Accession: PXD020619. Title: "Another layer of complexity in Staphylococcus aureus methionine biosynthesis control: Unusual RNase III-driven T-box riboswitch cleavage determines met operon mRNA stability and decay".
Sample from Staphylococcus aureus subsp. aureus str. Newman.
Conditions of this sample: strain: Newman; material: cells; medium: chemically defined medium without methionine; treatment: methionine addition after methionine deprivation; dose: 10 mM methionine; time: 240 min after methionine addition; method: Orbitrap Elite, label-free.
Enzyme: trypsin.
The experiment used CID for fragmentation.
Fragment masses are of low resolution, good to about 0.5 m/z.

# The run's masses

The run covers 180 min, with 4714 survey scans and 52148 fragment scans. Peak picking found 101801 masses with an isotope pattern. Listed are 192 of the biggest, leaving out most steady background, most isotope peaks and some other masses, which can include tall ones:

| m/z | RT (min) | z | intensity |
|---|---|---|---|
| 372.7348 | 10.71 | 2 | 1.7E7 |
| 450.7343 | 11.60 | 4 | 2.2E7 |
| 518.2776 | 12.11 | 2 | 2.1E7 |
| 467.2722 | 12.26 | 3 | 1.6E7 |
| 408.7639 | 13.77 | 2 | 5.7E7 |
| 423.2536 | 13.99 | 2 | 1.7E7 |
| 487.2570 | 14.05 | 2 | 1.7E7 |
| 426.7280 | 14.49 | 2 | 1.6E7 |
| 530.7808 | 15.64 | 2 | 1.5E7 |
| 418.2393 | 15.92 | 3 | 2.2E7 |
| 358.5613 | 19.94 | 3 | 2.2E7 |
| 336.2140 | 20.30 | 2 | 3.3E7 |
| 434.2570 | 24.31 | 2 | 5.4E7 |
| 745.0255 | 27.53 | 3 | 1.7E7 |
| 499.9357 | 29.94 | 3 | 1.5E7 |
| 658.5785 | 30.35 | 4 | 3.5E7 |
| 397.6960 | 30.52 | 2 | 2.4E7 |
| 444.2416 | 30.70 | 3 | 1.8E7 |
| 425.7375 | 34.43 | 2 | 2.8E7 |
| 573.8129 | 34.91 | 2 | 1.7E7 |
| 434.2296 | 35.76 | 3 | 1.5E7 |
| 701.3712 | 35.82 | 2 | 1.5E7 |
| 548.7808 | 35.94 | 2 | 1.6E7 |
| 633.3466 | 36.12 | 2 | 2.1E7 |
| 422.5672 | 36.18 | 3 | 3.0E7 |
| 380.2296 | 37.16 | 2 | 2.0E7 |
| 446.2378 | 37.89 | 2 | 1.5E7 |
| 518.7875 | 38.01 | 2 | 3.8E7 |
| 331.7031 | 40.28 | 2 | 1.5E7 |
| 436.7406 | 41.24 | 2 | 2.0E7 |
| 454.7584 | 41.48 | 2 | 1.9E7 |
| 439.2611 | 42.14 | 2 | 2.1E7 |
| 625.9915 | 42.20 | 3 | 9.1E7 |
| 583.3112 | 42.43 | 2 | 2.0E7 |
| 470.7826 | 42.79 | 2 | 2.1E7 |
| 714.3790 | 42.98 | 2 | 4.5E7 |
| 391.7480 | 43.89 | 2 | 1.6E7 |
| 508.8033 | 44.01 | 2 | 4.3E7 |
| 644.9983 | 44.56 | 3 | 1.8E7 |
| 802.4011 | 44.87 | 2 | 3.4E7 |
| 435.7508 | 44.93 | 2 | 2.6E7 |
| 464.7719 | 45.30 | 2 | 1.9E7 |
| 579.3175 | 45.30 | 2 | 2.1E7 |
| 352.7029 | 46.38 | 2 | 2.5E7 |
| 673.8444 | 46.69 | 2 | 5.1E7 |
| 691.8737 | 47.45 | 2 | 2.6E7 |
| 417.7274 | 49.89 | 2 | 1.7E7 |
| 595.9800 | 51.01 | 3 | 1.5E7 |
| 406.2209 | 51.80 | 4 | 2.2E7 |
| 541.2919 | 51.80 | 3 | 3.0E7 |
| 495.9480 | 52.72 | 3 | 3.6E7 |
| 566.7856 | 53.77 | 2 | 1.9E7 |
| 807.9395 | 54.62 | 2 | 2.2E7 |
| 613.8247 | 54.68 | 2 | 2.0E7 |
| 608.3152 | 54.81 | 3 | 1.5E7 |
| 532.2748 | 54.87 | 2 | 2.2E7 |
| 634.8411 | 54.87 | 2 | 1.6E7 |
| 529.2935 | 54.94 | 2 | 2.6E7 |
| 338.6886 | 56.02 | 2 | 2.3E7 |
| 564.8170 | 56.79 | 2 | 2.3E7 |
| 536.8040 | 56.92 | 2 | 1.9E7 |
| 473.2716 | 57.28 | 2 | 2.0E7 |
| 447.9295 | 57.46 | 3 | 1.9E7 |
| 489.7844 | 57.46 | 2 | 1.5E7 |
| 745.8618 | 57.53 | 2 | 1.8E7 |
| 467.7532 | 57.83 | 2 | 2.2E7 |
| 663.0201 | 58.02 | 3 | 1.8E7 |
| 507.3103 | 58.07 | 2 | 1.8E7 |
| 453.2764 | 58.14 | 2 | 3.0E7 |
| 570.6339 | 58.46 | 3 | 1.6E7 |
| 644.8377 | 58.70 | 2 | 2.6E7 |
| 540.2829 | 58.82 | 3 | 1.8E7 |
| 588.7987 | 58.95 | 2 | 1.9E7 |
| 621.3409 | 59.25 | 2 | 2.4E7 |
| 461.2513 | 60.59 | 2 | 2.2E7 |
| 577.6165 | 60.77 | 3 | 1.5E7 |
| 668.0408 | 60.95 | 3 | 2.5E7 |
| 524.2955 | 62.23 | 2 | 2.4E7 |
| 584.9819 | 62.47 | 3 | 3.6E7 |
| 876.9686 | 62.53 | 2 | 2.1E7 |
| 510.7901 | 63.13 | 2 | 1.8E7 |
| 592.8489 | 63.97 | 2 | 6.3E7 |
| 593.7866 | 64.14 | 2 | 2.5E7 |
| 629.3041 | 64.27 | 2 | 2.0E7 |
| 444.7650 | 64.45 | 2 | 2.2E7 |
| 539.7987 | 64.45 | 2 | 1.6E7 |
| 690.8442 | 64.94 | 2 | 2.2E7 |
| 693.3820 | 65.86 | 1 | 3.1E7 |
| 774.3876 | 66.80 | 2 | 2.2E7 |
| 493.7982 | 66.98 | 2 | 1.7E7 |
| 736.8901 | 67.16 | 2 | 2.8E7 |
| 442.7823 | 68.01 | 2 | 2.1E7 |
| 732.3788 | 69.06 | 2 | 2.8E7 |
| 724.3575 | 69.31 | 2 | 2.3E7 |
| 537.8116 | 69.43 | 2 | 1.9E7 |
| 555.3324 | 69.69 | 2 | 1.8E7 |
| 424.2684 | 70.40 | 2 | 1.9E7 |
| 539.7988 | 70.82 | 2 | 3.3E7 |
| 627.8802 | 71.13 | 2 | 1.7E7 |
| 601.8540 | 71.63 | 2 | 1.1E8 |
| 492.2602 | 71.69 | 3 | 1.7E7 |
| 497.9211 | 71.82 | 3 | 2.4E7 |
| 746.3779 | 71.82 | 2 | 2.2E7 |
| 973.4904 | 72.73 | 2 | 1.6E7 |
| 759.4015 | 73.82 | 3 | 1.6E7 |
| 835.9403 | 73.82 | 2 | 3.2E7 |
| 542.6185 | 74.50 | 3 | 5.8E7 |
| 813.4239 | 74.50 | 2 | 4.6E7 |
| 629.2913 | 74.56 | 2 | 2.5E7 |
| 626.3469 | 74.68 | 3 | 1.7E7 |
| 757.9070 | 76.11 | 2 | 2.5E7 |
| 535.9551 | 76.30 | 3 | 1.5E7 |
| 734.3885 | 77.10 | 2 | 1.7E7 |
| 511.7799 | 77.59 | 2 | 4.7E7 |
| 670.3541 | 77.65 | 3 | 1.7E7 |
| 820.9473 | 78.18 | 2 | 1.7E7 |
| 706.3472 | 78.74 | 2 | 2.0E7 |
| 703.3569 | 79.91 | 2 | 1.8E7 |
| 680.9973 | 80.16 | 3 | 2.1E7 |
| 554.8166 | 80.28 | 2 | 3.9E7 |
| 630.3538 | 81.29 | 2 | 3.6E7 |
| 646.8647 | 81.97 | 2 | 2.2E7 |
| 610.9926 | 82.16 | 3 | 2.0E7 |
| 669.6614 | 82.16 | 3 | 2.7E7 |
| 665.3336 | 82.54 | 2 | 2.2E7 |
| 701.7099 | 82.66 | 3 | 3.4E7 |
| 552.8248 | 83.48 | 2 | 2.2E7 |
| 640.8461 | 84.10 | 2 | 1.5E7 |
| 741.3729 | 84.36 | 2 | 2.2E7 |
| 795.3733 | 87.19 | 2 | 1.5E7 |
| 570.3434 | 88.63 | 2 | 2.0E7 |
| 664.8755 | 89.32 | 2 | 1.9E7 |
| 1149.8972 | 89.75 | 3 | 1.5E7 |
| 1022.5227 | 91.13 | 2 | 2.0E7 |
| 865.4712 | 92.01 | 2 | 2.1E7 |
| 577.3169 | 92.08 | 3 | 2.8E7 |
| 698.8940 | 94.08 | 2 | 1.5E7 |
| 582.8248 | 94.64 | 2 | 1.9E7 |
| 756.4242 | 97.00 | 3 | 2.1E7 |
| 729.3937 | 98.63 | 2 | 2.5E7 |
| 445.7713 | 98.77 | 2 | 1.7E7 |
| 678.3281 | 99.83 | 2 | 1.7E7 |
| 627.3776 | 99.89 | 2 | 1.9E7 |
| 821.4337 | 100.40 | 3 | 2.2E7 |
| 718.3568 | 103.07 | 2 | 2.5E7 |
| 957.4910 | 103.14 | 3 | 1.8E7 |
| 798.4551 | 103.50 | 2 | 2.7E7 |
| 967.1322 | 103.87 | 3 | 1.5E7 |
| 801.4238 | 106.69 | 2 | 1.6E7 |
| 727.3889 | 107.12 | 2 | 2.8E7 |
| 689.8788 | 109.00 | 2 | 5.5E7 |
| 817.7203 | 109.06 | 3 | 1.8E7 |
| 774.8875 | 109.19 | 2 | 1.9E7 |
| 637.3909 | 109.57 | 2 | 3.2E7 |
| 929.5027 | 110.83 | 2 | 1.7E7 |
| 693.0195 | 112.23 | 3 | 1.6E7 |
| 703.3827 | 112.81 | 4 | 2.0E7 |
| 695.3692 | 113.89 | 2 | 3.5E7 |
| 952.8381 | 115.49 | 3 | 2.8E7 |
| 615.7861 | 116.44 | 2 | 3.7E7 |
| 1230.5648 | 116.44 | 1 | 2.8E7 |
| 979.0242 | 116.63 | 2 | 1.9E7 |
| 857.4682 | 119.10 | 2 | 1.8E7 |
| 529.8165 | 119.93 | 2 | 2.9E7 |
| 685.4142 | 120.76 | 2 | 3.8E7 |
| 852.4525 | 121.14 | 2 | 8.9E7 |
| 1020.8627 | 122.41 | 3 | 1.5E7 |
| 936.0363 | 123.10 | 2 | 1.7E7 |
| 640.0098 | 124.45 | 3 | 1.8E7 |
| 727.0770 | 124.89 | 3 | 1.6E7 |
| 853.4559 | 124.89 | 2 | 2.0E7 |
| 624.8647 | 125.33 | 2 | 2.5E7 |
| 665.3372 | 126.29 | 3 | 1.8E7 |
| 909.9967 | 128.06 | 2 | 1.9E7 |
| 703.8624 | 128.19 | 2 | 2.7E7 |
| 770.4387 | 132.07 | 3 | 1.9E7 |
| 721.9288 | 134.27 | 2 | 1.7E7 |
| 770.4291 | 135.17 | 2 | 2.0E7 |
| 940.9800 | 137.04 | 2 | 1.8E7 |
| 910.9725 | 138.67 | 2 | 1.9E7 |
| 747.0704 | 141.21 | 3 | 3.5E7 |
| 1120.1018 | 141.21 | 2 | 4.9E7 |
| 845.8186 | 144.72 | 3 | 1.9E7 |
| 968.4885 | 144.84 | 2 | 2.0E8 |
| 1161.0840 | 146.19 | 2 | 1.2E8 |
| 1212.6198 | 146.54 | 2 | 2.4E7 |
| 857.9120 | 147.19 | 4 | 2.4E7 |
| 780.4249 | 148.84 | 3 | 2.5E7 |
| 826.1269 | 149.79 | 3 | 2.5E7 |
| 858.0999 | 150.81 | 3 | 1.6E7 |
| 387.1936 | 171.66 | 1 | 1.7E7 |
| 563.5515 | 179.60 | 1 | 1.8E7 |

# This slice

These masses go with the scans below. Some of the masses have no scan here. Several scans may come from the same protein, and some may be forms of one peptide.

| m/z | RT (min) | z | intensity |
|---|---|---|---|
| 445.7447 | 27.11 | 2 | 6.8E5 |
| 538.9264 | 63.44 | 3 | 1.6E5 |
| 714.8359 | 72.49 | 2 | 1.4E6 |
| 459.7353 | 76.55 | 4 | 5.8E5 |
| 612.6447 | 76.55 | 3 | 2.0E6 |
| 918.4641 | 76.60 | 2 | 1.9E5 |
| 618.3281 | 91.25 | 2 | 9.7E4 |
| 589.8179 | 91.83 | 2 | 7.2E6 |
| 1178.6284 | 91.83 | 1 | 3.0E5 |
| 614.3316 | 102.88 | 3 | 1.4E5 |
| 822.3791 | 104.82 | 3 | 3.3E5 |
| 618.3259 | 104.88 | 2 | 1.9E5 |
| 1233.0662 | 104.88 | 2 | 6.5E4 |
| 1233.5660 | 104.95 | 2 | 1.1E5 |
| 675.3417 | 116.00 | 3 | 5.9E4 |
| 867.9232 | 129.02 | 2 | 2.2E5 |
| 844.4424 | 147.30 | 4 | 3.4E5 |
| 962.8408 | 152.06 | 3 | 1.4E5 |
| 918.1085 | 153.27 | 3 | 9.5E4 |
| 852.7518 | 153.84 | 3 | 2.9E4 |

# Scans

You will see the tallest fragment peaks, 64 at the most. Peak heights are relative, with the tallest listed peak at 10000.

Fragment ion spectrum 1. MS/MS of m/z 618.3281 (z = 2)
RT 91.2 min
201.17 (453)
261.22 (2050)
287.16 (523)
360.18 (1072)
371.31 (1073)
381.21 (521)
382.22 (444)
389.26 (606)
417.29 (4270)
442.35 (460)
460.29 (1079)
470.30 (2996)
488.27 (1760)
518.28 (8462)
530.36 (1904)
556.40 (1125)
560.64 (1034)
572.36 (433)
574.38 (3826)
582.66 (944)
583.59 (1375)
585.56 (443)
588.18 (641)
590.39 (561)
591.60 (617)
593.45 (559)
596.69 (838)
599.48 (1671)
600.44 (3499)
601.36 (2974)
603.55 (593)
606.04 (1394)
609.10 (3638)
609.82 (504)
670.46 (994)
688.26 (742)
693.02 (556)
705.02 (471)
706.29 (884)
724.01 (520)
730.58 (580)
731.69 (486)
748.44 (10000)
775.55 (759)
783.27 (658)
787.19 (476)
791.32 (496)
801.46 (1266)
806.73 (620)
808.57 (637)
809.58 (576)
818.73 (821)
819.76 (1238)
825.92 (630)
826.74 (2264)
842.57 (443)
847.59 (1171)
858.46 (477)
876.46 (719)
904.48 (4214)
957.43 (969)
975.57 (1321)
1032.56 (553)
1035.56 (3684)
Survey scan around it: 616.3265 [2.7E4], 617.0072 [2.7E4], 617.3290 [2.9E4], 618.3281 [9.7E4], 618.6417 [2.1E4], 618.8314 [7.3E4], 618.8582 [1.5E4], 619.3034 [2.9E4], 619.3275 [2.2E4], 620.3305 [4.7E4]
Identified fragments: no assignments
Leading candidate: not identified

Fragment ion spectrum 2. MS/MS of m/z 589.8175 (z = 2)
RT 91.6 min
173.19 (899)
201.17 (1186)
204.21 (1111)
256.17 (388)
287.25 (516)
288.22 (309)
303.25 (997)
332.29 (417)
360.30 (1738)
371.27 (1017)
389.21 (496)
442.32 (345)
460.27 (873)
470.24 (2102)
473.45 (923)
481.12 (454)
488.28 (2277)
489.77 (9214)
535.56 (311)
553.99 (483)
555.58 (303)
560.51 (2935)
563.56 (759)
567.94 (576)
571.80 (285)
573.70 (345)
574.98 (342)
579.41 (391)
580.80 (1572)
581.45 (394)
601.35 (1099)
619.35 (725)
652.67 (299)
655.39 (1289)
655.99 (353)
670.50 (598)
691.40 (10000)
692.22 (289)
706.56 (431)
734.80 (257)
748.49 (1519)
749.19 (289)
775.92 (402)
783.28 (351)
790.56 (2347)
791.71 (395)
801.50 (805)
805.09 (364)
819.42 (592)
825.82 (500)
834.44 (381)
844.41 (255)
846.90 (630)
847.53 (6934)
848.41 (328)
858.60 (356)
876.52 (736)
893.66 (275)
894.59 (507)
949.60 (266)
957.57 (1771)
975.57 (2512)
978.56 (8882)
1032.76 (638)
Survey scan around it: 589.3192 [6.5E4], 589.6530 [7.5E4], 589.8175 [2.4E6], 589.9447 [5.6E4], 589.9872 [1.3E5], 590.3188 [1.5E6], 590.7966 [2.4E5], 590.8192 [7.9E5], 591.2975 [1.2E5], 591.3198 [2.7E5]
Identified fragments: 204.21: y2 +GK, 303.25: y3 +V, 360.30: y4 +G, 473.45: y5 +L, 560.51: y6 +S, 691.40: y7 +M, 790.56: y8 +V, 847.53: y9 +G, 978.56: y10 +M, 489.77: y10^2+, 201.17: b2 +SI, 332.29: b3 +M, 389.21: b4 +G, 488.28: b5 +V, 619.35: b6 +M, 819.42: b8 +SL, 876.52: b9 +G, 975.57: b10 +V, 371.27: b4-H2O, 470.24: b5-H2O, 601.35: b6-H2O, 801.50: b8-H2O, 957.57: b10-H2O, 173.19: a2, 460.27: a5, 580.80: prec-H2O^2+, 692.22: y7 iso1, 791.71: y8 iso1, 848.41: y9 iso1
Leading candidate: SIMGVMSLGVGK
Reliability: high

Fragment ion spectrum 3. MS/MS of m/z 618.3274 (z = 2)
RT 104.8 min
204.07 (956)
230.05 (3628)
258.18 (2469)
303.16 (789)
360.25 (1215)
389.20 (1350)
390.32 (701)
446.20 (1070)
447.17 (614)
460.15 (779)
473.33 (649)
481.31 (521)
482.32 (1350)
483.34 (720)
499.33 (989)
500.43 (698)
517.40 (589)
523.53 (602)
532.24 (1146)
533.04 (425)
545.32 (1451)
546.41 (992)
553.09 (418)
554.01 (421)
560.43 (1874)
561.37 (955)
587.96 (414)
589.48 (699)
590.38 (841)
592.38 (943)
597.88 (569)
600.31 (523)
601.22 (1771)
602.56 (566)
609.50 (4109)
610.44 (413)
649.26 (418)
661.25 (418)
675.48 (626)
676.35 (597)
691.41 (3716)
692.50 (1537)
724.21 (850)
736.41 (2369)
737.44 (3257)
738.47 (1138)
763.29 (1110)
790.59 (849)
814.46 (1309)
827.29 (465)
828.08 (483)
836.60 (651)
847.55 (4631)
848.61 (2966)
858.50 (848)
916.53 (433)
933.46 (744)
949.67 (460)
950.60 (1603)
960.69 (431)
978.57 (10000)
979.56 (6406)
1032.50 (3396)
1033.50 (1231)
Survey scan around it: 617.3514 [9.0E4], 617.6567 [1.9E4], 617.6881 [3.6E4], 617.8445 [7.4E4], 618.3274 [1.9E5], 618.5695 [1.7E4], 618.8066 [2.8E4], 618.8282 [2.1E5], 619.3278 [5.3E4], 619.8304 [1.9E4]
Against scan 2, this peptide measures about 57.02 Da heavier. The peaks in common include scan 2's y3, y4, y5, y6, y7, y8, y9 and y10. Moved by the same mass: that scan's b2 to 258.18, b3 to 389.20, b4 to 446.20, b5 to 545.32, b6 to 676.35.
Identified fragments: 204.07: y2 +GK, 303.16: y3 +V, 360.25: y4 +G, 473.33: y5 +L, 560.43: y6 +S, 691.41: y7 +M, 790.59: y8 +V, 847.55: y9 +G, 978.57: y10 +M, 258.18: b2 +(cam)-SI, 389.20: b3 +M, 446.20: b4 +G, 545.32: b5 +V, 676.35: b6 +M, 763.29: b7 +S, 933.46: b9 +LG, 1032.50: b10 +V, 858.50: b8-H2O, 230.05: a2, 517.40: a5, 609.50: prec-H2O^2+, 692.50: y7 iso1, 848.61: y9 iso1, 979.56: y10 iso1, 1033.50: b10 iso1
Leading candidate: (cam)-SIMGVMSLGVGK
Reliability: medium

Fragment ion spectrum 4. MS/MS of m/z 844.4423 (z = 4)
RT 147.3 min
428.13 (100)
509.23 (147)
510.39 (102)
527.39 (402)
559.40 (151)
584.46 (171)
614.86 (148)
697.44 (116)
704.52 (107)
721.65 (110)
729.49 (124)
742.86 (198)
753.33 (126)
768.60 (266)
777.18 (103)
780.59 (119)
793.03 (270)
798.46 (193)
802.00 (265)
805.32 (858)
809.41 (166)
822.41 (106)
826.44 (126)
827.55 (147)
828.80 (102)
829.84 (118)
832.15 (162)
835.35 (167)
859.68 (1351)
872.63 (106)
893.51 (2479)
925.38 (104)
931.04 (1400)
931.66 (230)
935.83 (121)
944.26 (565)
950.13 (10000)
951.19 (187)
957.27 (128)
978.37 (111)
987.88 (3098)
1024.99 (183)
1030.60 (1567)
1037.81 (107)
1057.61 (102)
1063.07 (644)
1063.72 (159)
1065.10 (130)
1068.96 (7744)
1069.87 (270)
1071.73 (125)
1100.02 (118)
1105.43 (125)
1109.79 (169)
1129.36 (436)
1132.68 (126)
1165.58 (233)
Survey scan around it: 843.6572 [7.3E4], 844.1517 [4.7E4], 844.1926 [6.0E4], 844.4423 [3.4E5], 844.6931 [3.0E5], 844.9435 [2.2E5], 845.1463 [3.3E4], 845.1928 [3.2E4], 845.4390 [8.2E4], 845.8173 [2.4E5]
Identified fragments: 805.32: y20^3+, 859.68: y21^3+ +Y, 893.51: y22^3+ +T, 950.13: y24^3+ +GL, 987.88: y25^3+ +L, 1068.96: y27^3+ +DQ, 527.39: b5, 1030.60: b18^2+ or y26^3+
Leading candidate: AVDQLGLTYRPQQLYLAETILDQLMHSEK via the M+1 peak
Reliability: medium
Other candidates: AVDQLGLTYRPQ(deam)QLYLAETILDQLMHSEK (very low); AVDQLGLTYRPQQ(deam)LYLAETILDQLMHSEK (very low)

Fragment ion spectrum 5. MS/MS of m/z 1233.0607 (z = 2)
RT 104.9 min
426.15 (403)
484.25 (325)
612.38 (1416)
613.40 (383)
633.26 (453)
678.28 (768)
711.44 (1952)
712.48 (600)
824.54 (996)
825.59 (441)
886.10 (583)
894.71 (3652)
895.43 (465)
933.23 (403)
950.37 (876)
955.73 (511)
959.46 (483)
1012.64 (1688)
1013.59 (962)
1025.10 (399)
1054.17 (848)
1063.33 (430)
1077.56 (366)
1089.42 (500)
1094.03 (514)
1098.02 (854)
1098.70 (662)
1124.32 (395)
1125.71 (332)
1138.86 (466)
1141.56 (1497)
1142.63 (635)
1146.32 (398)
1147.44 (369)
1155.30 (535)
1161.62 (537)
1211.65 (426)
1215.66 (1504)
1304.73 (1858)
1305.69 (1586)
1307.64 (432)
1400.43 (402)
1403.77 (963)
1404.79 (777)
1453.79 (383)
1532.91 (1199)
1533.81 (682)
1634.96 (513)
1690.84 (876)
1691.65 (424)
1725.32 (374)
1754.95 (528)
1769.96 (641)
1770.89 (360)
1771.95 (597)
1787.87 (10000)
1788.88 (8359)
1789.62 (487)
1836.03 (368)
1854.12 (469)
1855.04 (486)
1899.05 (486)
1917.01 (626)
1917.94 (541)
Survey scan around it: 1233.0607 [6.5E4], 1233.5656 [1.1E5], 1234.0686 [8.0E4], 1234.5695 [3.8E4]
Identified fragments: 612.38: y5, 711.44: y6 +V, 824.54: y7 +I, 1012.64: y9 +GM, 1141.56: y10 +E, 1304.73: y11 +Y, 1403.77: y12 +V, 1532.91: y13 +E, 1690.84: y15 +GT, 1787.87: y16 +P, 894.71: y16^2+, 1917.01: y17 +E, 1098.02: y19^2+ +FM, 1155.30: y20^2+ +N, 678.28: b6, 1161.62: b11, 1453.79: b13 +YE, 1754.95: b16 +GMI, 1769.96: y16-H2O, 1899.05: y17-H2O, 1307.64: b12-NH3, 1836.03: b17-H2O, 613.40: y5 iso1, 712.48: y6 iso1, 825.59: y7 iso1, 1013.59: y9 iso1, 1142.63: y10 iso1, 1305.69: y11 iso1, 1404.79: y12 iso1, 1533.81: y13 iso1, 1691.65: y15 iso1, 1788.88: y16 iso1, 1917.94: y17 iso1
Leading candidate: GVNFMEPGTEVYEGMIVGEHNR
Reliability: high

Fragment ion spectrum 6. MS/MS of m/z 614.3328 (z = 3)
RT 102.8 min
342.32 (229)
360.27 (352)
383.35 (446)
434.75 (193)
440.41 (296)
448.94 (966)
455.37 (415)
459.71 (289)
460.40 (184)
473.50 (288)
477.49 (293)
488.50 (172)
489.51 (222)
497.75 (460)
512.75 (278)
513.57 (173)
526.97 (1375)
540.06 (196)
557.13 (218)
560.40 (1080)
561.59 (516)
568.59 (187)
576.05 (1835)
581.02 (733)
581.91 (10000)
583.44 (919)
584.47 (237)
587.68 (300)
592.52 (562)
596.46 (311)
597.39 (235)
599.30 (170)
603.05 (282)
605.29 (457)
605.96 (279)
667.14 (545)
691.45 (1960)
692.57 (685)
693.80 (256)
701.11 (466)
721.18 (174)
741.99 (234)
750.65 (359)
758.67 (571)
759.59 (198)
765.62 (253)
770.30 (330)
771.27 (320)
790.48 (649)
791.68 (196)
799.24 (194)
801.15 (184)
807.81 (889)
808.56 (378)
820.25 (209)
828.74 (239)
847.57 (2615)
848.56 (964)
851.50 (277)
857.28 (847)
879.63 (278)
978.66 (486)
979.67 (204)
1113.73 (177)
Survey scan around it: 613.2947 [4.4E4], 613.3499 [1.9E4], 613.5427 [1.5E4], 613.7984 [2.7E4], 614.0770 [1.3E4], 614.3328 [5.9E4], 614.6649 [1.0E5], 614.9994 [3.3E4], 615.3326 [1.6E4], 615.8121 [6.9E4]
Compared with scan 2, the neutral mass is about 662.36 Da heavier. Shared peaks include scan 2's y4, y5, y6, y7, y8, y9 and y10.
Identified fragments: 360.27: y4, 473.50: y5 +L, 560.40: y6 +S, 691.45: y7 +M, 790.48: y8 +V, 847.57: y9 +G, 978.66: y10 +M, 807.81: y15^2+, 857.28: y16^2+ +V, 583.44: b5, 576.05: b10^2+, 581.02: y12-H3PO4^2+, 758.67: y15-H3PO4^2+, 765.62: b7-H3PO4, 383.35: b7-H3PO4^2+, 448.94: b8-H3PO4^2+, 477.49: b9-H3PO4^2+, 592.52: b11-H3PO4^2+, 581.91: prec-H3PO4^3+, 561.59: y6 iso1, 584.47: b5 iso1, 791.68: y8 iso1, 848.56: y9 iso1, 979.67: y10 iso1
Leading candidate: KVNLKS(ph)IMGVMSLGVGK
Reliability: high

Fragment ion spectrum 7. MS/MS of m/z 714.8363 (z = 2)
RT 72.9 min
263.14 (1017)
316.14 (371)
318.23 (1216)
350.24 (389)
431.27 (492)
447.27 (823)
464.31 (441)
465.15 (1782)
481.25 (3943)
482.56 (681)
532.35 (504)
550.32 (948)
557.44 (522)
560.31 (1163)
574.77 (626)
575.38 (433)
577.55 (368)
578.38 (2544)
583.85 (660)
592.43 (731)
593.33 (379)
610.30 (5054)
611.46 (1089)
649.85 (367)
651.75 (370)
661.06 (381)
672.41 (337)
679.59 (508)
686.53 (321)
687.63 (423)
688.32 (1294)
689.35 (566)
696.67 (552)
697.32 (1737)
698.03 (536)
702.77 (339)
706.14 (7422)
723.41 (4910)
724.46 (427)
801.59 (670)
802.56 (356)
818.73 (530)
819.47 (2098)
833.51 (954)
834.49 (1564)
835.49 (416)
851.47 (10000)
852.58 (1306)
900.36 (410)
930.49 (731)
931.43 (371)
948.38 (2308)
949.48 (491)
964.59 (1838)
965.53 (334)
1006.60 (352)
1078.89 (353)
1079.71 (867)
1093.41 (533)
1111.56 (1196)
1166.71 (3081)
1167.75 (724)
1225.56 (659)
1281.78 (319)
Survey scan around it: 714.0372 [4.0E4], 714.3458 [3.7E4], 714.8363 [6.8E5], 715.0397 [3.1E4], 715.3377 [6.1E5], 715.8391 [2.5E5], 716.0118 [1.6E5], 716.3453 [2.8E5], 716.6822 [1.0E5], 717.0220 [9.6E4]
Identified fragments: 318.23: y3 +NGK, 481.25: y4 +Y, 610.30: y5 +E, 723.41: y6 +L, 851.47: y7 +Q, 964.59: y8 +I, 1079.71: y9 +D, 1166.71: y10 +S, 583.85: y10^2+, 1281.78: y11 +D, 263.14: b2 +FD, 350.24: b3 +S, 465.15: b4 +D, 578.38: b5 +I, 819.47: b7 +QL, 948.38: b8 +E, 1111.56: b9 +Y, 1225.56: b10 +N, 464.31: y4-NH3, 833.51: y7-H2O, 834.49: y7-NH3, 447.27: b4-H2O, 560.31: b5-H2O, 688.32: b6-H2O, 930.49: b8-H2O, 550.32: a5, 706.14: prec-H2O^2+, 611.46: y5 iso1, 724.46: y6 iso1, 835.49: y7-NH3 iso1, 852.58: y7 iso1, 949.48: b8 iso1, 965.53: y8 iso1, 1167.75: y10 iso1
Leading candidate: FDSDIQLEYNGK
Reliability: high

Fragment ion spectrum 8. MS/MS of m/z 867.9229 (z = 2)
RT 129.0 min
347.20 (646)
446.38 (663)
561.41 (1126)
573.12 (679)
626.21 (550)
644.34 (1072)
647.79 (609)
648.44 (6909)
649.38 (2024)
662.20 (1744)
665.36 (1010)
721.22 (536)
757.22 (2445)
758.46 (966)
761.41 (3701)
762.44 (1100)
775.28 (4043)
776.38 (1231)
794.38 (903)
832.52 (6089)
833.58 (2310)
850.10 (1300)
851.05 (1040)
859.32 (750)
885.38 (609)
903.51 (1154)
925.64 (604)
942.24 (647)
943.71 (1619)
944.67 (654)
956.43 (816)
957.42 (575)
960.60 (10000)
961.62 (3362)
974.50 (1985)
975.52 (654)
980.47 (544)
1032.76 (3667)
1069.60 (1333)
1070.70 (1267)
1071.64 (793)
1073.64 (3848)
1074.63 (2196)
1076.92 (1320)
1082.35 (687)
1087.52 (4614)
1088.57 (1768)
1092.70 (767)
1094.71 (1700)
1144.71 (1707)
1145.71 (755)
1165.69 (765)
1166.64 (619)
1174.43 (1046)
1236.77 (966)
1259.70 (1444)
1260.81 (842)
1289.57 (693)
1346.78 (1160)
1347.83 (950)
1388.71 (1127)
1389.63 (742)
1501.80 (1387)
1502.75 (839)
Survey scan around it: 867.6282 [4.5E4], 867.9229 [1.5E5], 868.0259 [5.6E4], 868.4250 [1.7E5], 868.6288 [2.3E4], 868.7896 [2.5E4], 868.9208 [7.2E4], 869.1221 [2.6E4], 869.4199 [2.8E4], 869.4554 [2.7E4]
Identified fragments: 347.20: y3 +LSK, 446.38: y4 +V, 561.41: y5 +D, 648.44: y6 +S, 761.41: y7 +I, 832.52: y8 +A, 960.60: y9 +Q, 1073.64: y10 +I, 1144.71: y11 +A, 1259.70: y12 +D, 1346.78: y13 +S, 662.20: b7, 775.28: b8 +I, 903.51: b9 +Q, 974.50: b10 +A, 1087.52: b11 +I, 1174.43: b12 +S, 1289.57: b13 +D, 1388.71: b14 +V, 1501.80: b15 +L, 644.34: b7-H2O, 885.38: b9-H2O, 956.43: b10-H2O, 1069.60: b11-H2O, 649.38: y6 iso1, 762.44: y7 iso1, 776.38: b8 iso1, 833.58: y8 iso1, 961.62: y9 iso1, 975.52: b10 iso1, 1074.63: y10 iso1, 1088.57: b11 iso1, 1145.71: y11 iso1, 1260.81: y12 iso1, 1347.83: y13 iso1, 1389.63: b14 iso1, 1502.75: b15 iso1
Leading candidate: GSDESDAIQAISDVLSK
Reliability: high

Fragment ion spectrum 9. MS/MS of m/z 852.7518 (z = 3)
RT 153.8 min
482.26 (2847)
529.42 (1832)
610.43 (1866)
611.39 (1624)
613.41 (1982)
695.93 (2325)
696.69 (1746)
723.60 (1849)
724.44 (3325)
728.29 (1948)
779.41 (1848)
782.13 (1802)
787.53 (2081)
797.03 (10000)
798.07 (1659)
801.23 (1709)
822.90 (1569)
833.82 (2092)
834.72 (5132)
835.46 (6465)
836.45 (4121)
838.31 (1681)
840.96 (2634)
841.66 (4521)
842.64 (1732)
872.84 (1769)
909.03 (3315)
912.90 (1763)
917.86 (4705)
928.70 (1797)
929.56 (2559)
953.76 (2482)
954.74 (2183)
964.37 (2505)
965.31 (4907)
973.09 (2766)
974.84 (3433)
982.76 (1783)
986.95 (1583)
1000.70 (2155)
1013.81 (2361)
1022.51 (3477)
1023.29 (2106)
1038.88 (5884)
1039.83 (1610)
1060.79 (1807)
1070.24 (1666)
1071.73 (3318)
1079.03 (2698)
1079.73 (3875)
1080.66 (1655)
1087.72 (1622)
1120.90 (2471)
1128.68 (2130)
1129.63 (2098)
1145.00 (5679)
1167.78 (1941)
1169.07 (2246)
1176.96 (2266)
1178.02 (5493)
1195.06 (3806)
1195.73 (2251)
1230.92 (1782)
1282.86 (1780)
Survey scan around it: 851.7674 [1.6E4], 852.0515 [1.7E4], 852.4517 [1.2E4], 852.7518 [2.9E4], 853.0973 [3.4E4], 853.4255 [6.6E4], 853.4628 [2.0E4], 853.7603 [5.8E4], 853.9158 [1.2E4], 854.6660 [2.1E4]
Relative to scan 7, this peptide measures about 1127.58 Da heavier. The peaks in common include scan 7's y5, y8 and y9.
Identified fragments: 610.43: y5, 964.37: y8 +IQL, 1079.73: y9 +D, 822.90: y14^2+, 1079.03: y19^2+, 1195.06: y21^2+ +TM, 613.41: b6, 1000.70: b10, 1128.68: b11 +K, 695.93: b13^2+ +FD, 917.86: b17^2+, 1038.88: b19^2+ +LE, 1176.96: b21^2+ +YN, 797.03: b15^2+ or y21^3+, 1080.66: y9 iso1
Leading candidate: PATMLVQTASKFDSDIQLEYNGK
Reliability: fairly high

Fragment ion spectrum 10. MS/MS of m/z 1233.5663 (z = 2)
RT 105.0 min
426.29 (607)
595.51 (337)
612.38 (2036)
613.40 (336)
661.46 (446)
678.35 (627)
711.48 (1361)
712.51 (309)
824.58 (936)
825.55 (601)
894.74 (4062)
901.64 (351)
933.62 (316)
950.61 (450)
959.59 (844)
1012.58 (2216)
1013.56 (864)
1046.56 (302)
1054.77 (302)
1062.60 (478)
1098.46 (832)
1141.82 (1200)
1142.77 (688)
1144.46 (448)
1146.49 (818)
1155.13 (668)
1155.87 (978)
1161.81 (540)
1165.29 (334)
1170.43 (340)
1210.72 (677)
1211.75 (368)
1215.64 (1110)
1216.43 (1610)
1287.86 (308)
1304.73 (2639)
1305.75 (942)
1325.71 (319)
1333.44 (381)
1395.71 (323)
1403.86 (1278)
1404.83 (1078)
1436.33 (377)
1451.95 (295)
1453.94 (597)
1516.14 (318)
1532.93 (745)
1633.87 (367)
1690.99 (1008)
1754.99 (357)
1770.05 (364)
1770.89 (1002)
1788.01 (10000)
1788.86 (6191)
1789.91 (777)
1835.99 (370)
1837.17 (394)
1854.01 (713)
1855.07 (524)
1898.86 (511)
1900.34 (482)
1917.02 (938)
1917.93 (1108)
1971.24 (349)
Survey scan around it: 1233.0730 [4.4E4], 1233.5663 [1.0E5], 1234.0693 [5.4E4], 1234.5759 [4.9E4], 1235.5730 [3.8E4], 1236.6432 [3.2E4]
Identified fragments: 426.29: y3 +HNR, 612.38: y5 +GE, 711.48: y6 +V, 824.58: y7 +I, 1012.58: y9 +GM, 1141.82: y10 +E, 1304.73: y11 +Y, 1403.86: y12 +V, 1532.93: y13 +E, 1633.87: y14 +T, 1690.99: y15 +G, 1788.01: y16 +P, 894.74: y16^2+, 1917.02: y17 +E, 1098.46: y19^2+ +FM, 1155.13: y20^2+ +N, 678.35: b6, 933.62: b9 +PGT, 1062.60: b10 +E, 1161.81: b11 +V, 1754.99: b16, 1854.01: b17 +V, 595.51: y5-NH3, 1287.86: y11-NH3, 1770.05: y16-H2O, 1770.89: y16-NH3, 661.46: b6-NH3, 1835.99: b17-H2O, 613.40: y5 iso1, 712.51: y6 iso1, 825.55: y7 iso1, 1013.56: y9 iso1, 1142.77: y10 iso1, 1305.75: y11 iso1, 1404.83: y12 iso1, 1788.86: y16 iso1, 1837.17: b17-H2O iso1, 1855.07: b17 iso1, 1917.93: y17 iso1
Leading candidate: GVNFMEPGTEVYEGMIVGEHNR via the M+1 peak
Reliability: high

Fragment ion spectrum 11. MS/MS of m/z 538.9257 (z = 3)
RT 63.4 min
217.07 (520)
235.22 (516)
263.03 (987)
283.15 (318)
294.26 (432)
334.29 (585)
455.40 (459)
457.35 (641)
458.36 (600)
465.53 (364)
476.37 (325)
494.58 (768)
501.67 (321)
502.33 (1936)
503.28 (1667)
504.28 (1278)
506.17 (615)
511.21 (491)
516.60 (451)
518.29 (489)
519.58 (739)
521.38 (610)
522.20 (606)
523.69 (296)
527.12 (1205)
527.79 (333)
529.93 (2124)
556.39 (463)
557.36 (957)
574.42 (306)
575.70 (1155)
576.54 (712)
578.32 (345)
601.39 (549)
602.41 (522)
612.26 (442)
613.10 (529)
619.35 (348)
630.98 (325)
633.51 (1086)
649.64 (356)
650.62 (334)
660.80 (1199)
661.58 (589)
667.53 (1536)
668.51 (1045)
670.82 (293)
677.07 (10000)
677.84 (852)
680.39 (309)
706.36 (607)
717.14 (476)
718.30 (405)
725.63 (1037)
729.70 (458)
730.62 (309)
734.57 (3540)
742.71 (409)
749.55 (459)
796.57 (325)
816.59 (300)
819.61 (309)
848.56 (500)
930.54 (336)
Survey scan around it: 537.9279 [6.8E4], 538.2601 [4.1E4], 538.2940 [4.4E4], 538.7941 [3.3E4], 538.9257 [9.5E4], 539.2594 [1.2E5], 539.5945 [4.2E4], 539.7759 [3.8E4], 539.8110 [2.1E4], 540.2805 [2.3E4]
Relative to scan 7, the neutral mass is about 186.10 Da heavier. Recurring here: that scan's b2 and b5. Moved by the same mass, divided by the ion's charge: scan 7's y4 to 667.53 (y5 here), y10^2+ to 677.07 (y11^2+ here).
Identified fragments: 667.53: y5, 455.40: y7^2+ +LE, 575.70: y9^2+ +IQ, 633.51: y10^2+ +D, 677.07: y11^2+ +S, 734.57: y12^2+ +D, 263.03: b2 +FD, 578.32: b5 +SDI, 706.36: b6 +Q, 235.22: a2
Leading candidate: FDSDIQLEYNGK(cm)K
Reliability: medium
Other candidates: FDSDIQLEYNGKK(cm) (very low)
Positional isomers that this scan does not fully resolve.

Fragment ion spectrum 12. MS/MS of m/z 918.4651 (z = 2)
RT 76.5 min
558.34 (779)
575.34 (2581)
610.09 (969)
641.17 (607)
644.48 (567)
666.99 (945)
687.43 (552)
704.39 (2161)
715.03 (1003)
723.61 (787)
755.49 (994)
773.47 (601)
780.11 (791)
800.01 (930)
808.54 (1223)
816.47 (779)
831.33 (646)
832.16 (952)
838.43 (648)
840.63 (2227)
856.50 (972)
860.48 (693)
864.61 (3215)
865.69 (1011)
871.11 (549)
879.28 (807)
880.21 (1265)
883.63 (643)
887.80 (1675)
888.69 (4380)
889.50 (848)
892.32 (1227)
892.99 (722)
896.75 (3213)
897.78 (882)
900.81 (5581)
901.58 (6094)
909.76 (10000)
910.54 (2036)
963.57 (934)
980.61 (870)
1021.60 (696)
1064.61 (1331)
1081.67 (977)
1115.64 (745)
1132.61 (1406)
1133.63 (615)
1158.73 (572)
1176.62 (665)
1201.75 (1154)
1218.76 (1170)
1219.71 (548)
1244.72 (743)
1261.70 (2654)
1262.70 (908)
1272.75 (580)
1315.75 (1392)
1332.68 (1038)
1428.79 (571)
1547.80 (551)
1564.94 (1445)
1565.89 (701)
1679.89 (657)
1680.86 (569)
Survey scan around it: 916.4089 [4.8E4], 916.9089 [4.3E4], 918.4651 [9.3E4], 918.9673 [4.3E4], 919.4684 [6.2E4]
Identified fragments: 575.34: y4, 704.39: y5 +E, 980.61: y7 +FE, 1081.67: y8 +T, 1218.76: y9 +H, 610.09: y9^2+, 1332.68: y10 +N, 666.99: y10^2+, 723.61: y11^2+ +I, 780.11: y12^2+ +I, 808.54: y13^2+ +G, 755.49: b7, 856.50: b8 +T, 1132.61: b10 +FE, 1261.70: b11 +E, 1564.94: b13 +FR, 687.43: y5-NH3, 816.47: y6-NH3, 963.57: y7-NH3, 1064.61: y8-NH3, 1201.75: y9-NH3, 1315.75: y10-NH3, 1428.79: y11-NH3, 838.43: b8-H2O, 1115.64: b10-NH3, 1244.72: b11-NH3, 1547.80: b13-NH3, 909.76: prec-H2O^2+, 1133.63: b10 iso1, 1219.71: y9 iso1, 1262.70: b11 iso1, 1565.89: b13 iso1
Leading candidate: GYGIINHTFEEFRPR
Reliability: high

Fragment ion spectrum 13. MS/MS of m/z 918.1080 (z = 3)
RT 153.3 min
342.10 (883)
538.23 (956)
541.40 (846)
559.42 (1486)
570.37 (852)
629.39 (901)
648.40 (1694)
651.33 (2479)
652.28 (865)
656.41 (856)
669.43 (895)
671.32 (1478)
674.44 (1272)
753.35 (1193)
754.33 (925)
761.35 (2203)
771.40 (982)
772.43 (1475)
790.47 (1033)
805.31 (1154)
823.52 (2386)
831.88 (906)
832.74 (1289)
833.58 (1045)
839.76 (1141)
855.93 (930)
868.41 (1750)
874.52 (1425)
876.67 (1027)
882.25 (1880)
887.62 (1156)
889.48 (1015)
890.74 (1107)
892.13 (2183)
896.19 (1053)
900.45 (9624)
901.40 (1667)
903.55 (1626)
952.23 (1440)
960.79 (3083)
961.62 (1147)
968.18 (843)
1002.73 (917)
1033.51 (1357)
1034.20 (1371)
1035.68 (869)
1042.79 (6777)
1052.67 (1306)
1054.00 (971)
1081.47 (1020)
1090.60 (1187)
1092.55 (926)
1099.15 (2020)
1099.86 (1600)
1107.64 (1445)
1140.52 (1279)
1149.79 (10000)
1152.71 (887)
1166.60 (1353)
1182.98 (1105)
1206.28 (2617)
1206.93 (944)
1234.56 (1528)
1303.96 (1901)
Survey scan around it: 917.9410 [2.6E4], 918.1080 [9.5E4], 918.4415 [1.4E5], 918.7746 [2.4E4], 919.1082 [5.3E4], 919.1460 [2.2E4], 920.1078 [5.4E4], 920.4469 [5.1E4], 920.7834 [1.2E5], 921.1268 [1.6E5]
Identified fragments: 648.40: y6, 761.35: y7 +I, 839.76: y16^2+, 1042.79: y20^2+, 1099.15: y21^2+ +I, 1149.79: y22^2+ +T, 1206.28: y23^2+ +I, 342.10: b3 +(+26)-DAE, 669.43: b6 +ITI, 903.55: b8 +YA, 1303.96: b25^2+, 651.33: b6-H2O, 538.23: b5-H2O or b10^2+, 960.79: y9 or b18^2+, 652.28: b6-H2O iso1
Leading candidate: (+26)-DAEITIYADGSDESDAIQAISDVLSK
Reliability: very low

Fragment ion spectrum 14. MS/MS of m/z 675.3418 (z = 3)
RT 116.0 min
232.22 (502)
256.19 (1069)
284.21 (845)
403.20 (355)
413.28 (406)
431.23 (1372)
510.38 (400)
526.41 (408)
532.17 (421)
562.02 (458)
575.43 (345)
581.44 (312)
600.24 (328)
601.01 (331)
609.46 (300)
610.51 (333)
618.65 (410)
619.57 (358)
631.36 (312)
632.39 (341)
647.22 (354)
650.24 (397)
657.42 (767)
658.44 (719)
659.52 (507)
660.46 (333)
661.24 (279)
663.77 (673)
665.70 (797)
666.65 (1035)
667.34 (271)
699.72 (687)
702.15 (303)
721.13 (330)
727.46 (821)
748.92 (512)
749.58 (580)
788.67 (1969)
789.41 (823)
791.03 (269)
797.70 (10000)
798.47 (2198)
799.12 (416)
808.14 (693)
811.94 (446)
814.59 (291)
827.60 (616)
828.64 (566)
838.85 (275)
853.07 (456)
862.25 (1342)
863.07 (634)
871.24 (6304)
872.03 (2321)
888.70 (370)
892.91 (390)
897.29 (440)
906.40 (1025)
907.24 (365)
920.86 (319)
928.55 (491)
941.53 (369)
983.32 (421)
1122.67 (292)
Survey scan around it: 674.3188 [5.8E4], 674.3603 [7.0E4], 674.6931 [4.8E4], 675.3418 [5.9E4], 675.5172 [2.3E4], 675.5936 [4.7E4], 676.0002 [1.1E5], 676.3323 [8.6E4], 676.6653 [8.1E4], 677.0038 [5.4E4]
Identified fragments: 284.21: y2 +HK, 532.17: y4 +FT, 789.41: y6 +EK, 1122.67: y9 +EFG, 562.02: y9^2+, 799.12: y13^2+, 827.60: y14^2+ +G, 871.24: b15^2+
Leading candidate: KELGLTMEEFGEKFTHK
Reliability: fairly high

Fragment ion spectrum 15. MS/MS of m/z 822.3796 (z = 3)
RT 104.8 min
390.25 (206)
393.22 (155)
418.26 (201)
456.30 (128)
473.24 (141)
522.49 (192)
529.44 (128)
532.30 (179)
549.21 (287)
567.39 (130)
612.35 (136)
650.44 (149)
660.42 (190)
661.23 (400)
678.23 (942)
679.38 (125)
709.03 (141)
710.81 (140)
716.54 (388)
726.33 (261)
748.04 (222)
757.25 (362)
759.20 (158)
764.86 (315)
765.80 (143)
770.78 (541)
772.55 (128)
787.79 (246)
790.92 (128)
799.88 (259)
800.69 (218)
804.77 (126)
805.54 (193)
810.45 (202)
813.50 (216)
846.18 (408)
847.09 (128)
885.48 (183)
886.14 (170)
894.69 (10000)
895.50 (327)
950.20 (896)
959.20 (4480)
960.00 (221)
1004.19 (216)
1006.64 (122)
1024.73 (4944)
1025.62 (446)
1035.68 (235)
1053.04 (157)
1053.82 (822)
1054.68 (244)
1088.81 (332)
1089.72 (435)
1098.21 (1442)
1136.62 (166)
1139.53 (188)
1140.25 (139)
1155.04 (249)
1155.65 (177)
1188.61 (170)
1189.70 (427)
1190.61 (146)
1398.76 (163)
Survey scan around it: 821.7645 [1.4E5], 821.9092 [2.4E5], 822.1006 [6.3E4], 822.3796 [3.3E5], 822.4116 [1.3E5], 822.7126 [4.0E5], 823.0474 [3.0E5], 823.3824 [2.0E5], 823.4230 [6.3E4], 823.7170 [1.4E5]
Same neutral mass as scan 5, in a different charge state and at about the same time. Shared peaks include scan 5's b6, y16^2+, y19^2+ and y20^2+.
Identified fragments: 846.18: y15^2+, 894.69: y16^2+ +P, 959.20: y17^2+ +E, 1024.73: y18^2+ +M, 1098.21: y19^2+ +F, 1155.04: y20^2+ +N, 418.26: b4, 549.21: b5 +M, 678.23: b6 +E, 950.20: y17-H2O^2+, 661.23: b6-NH3, 757.25: b7-H2O, 390.25: a4, 679.38: b6 iso1
Leading candidate: GVNFMEPGTEVYEGMIVGEHNR
Reliability: fairly high

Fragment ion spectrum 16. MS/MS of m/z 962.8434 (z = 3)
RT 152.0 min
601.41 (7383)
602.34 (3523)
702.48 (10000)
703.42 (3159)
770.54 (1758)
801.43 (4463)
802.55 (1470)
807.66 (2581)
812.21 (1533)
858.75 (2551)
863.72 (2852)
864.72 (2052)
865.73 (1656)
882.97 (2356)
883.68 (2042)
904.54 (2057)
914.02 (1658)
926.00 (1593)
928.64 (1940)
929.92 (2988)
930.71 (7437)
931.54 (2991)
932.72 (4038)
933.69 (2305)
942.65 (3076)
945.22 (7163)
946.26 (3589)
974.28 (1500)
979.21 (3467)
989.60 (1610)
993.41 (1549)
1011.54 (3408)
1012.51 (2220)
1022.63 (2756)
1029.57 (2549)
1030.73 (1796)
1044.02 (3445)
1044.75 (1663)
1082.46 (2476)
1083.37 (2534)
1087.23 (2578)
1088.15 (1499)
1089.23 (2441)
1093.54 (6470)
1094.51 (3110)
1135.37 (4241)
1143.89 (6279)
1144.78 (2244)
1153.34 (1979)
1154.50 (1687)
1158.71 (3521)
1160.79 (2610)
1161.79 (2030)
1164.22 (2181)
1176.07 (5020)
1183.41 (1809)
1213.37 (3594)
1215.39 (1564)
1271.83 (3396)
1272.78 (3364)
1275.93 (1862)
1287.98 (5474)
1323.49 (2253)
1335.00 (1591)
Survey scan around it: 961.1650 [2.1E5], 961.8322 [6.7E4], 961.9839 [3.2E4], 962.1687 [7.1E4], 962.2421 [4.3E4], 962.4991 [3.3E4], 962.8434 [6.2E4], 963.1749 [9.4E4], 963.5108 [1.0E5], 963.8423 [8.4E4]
Identified fragments: 601.41: y5, 702.48: y6 +T, 801.43: y7 +V, 930.71: y8 +E, 1029.57: y9 +V, 770.54: b7, 883.68: b8 +L, 1158.71: b10 +QF, 979.21: b17^2+, 1044.02: b18^2+ +E, 1093.54: b19^2+ +V, 1143.89: b20^2+ +T, 1183.41: b21-H2O^2+, 1271.83: b11 or y11, 602.34: y5 iso1, 703.42: y6 iso1, 802.55: y7 iso1, 931.54: y8 iso1, 1030.73: y9 iso1
Leading candidate: ILTLEEALQFINDDELVEVTPESIR
Reliability: fairly high

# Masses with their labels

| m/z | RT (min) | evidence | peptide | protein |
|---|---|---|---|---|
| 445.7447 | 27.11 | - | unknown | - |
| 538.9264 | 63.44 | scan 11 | FDSDIQLEYNGK(cm)K (uncertain) | ptsH, if the peptide is right |
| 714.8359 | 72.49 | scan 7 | FDSDIQLEYNGK | ptsH |
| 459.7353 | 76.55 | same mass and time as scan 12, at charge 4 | GYGIINHTFEEFRPR | bipA |
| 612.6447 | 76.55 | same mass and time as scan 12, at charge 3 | GYGIINHTFEEFRPR | bipA |
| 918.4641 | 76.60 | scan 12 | GYGIINHTFEEFRPR | bipA |
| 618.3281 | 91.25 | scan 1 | unknown | - |
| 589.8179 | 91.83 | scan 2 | SIMGVMSLGVGK | ptsH |
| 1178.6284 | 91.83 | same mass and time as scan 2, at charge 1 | SIMGVMSLGVGK | ptsH |
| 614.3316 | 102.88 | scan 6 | KVNLKS(ph)IMGVMSLGVGK | ptsH |
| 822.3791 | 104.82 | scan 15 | GVNFMEPGTEVYEGMIVGEHNR | bipA |
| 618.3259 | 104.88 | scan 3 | (cam)-SIMGVMSLGVGK (uncertain) | ptsH, if the peptide is right |
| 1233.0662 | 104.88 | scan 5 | GVNFMEPGTEVYEGMIVGEHNR | bipA |
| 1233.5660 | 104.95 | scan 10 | GVNFMEPGTEVYEGMIVGEHNR via the M+1 peak | bipA |
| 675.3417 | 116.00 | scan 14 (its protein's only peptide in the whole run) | KELGLTMEEFGEKFTHK | Helix-turn-helix domain-containing protein (A0A6B5G2F2) (rests on one peptide) |
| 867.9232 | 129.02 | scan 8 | GSDESDAIQAISDVLSK | ptsH |
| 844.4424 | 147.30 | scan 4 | AVDQLGLTYRPQQLYLAETILDQLMHSEK via the M+1 peak (modification uncertain) | dinG |
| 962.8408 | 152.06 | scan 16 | ILTLEEALQFINDDELVEVTPESIR | bipA |
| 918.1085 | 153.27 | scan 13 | (+26)-DAEITIYADGSDESDAIQAISDVLSK (only a guess) | ptsH, if the peptide is right |
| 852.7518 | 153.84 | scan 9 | PATMLVQTASKFDSDIQLEYNGK | ptsH |

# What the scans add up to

- Scans 2, 6, 7, 8 and 9: 5 peptides of Phosphocarrier protein HPr (ptsH, P0A0E3). These scans cover residues 18-57 and 67-83 of its 88 residues. Scans 3, 11 and 13 may belong here too.
- Scans 5, 10, 12, 15 and 16: 3 peptides of Large ribosomal subunit assembly factor BipA (bipA, A0A0H3KC48). These scans cover residues 464-478, 511-532 and 565-589 of its 615 residues.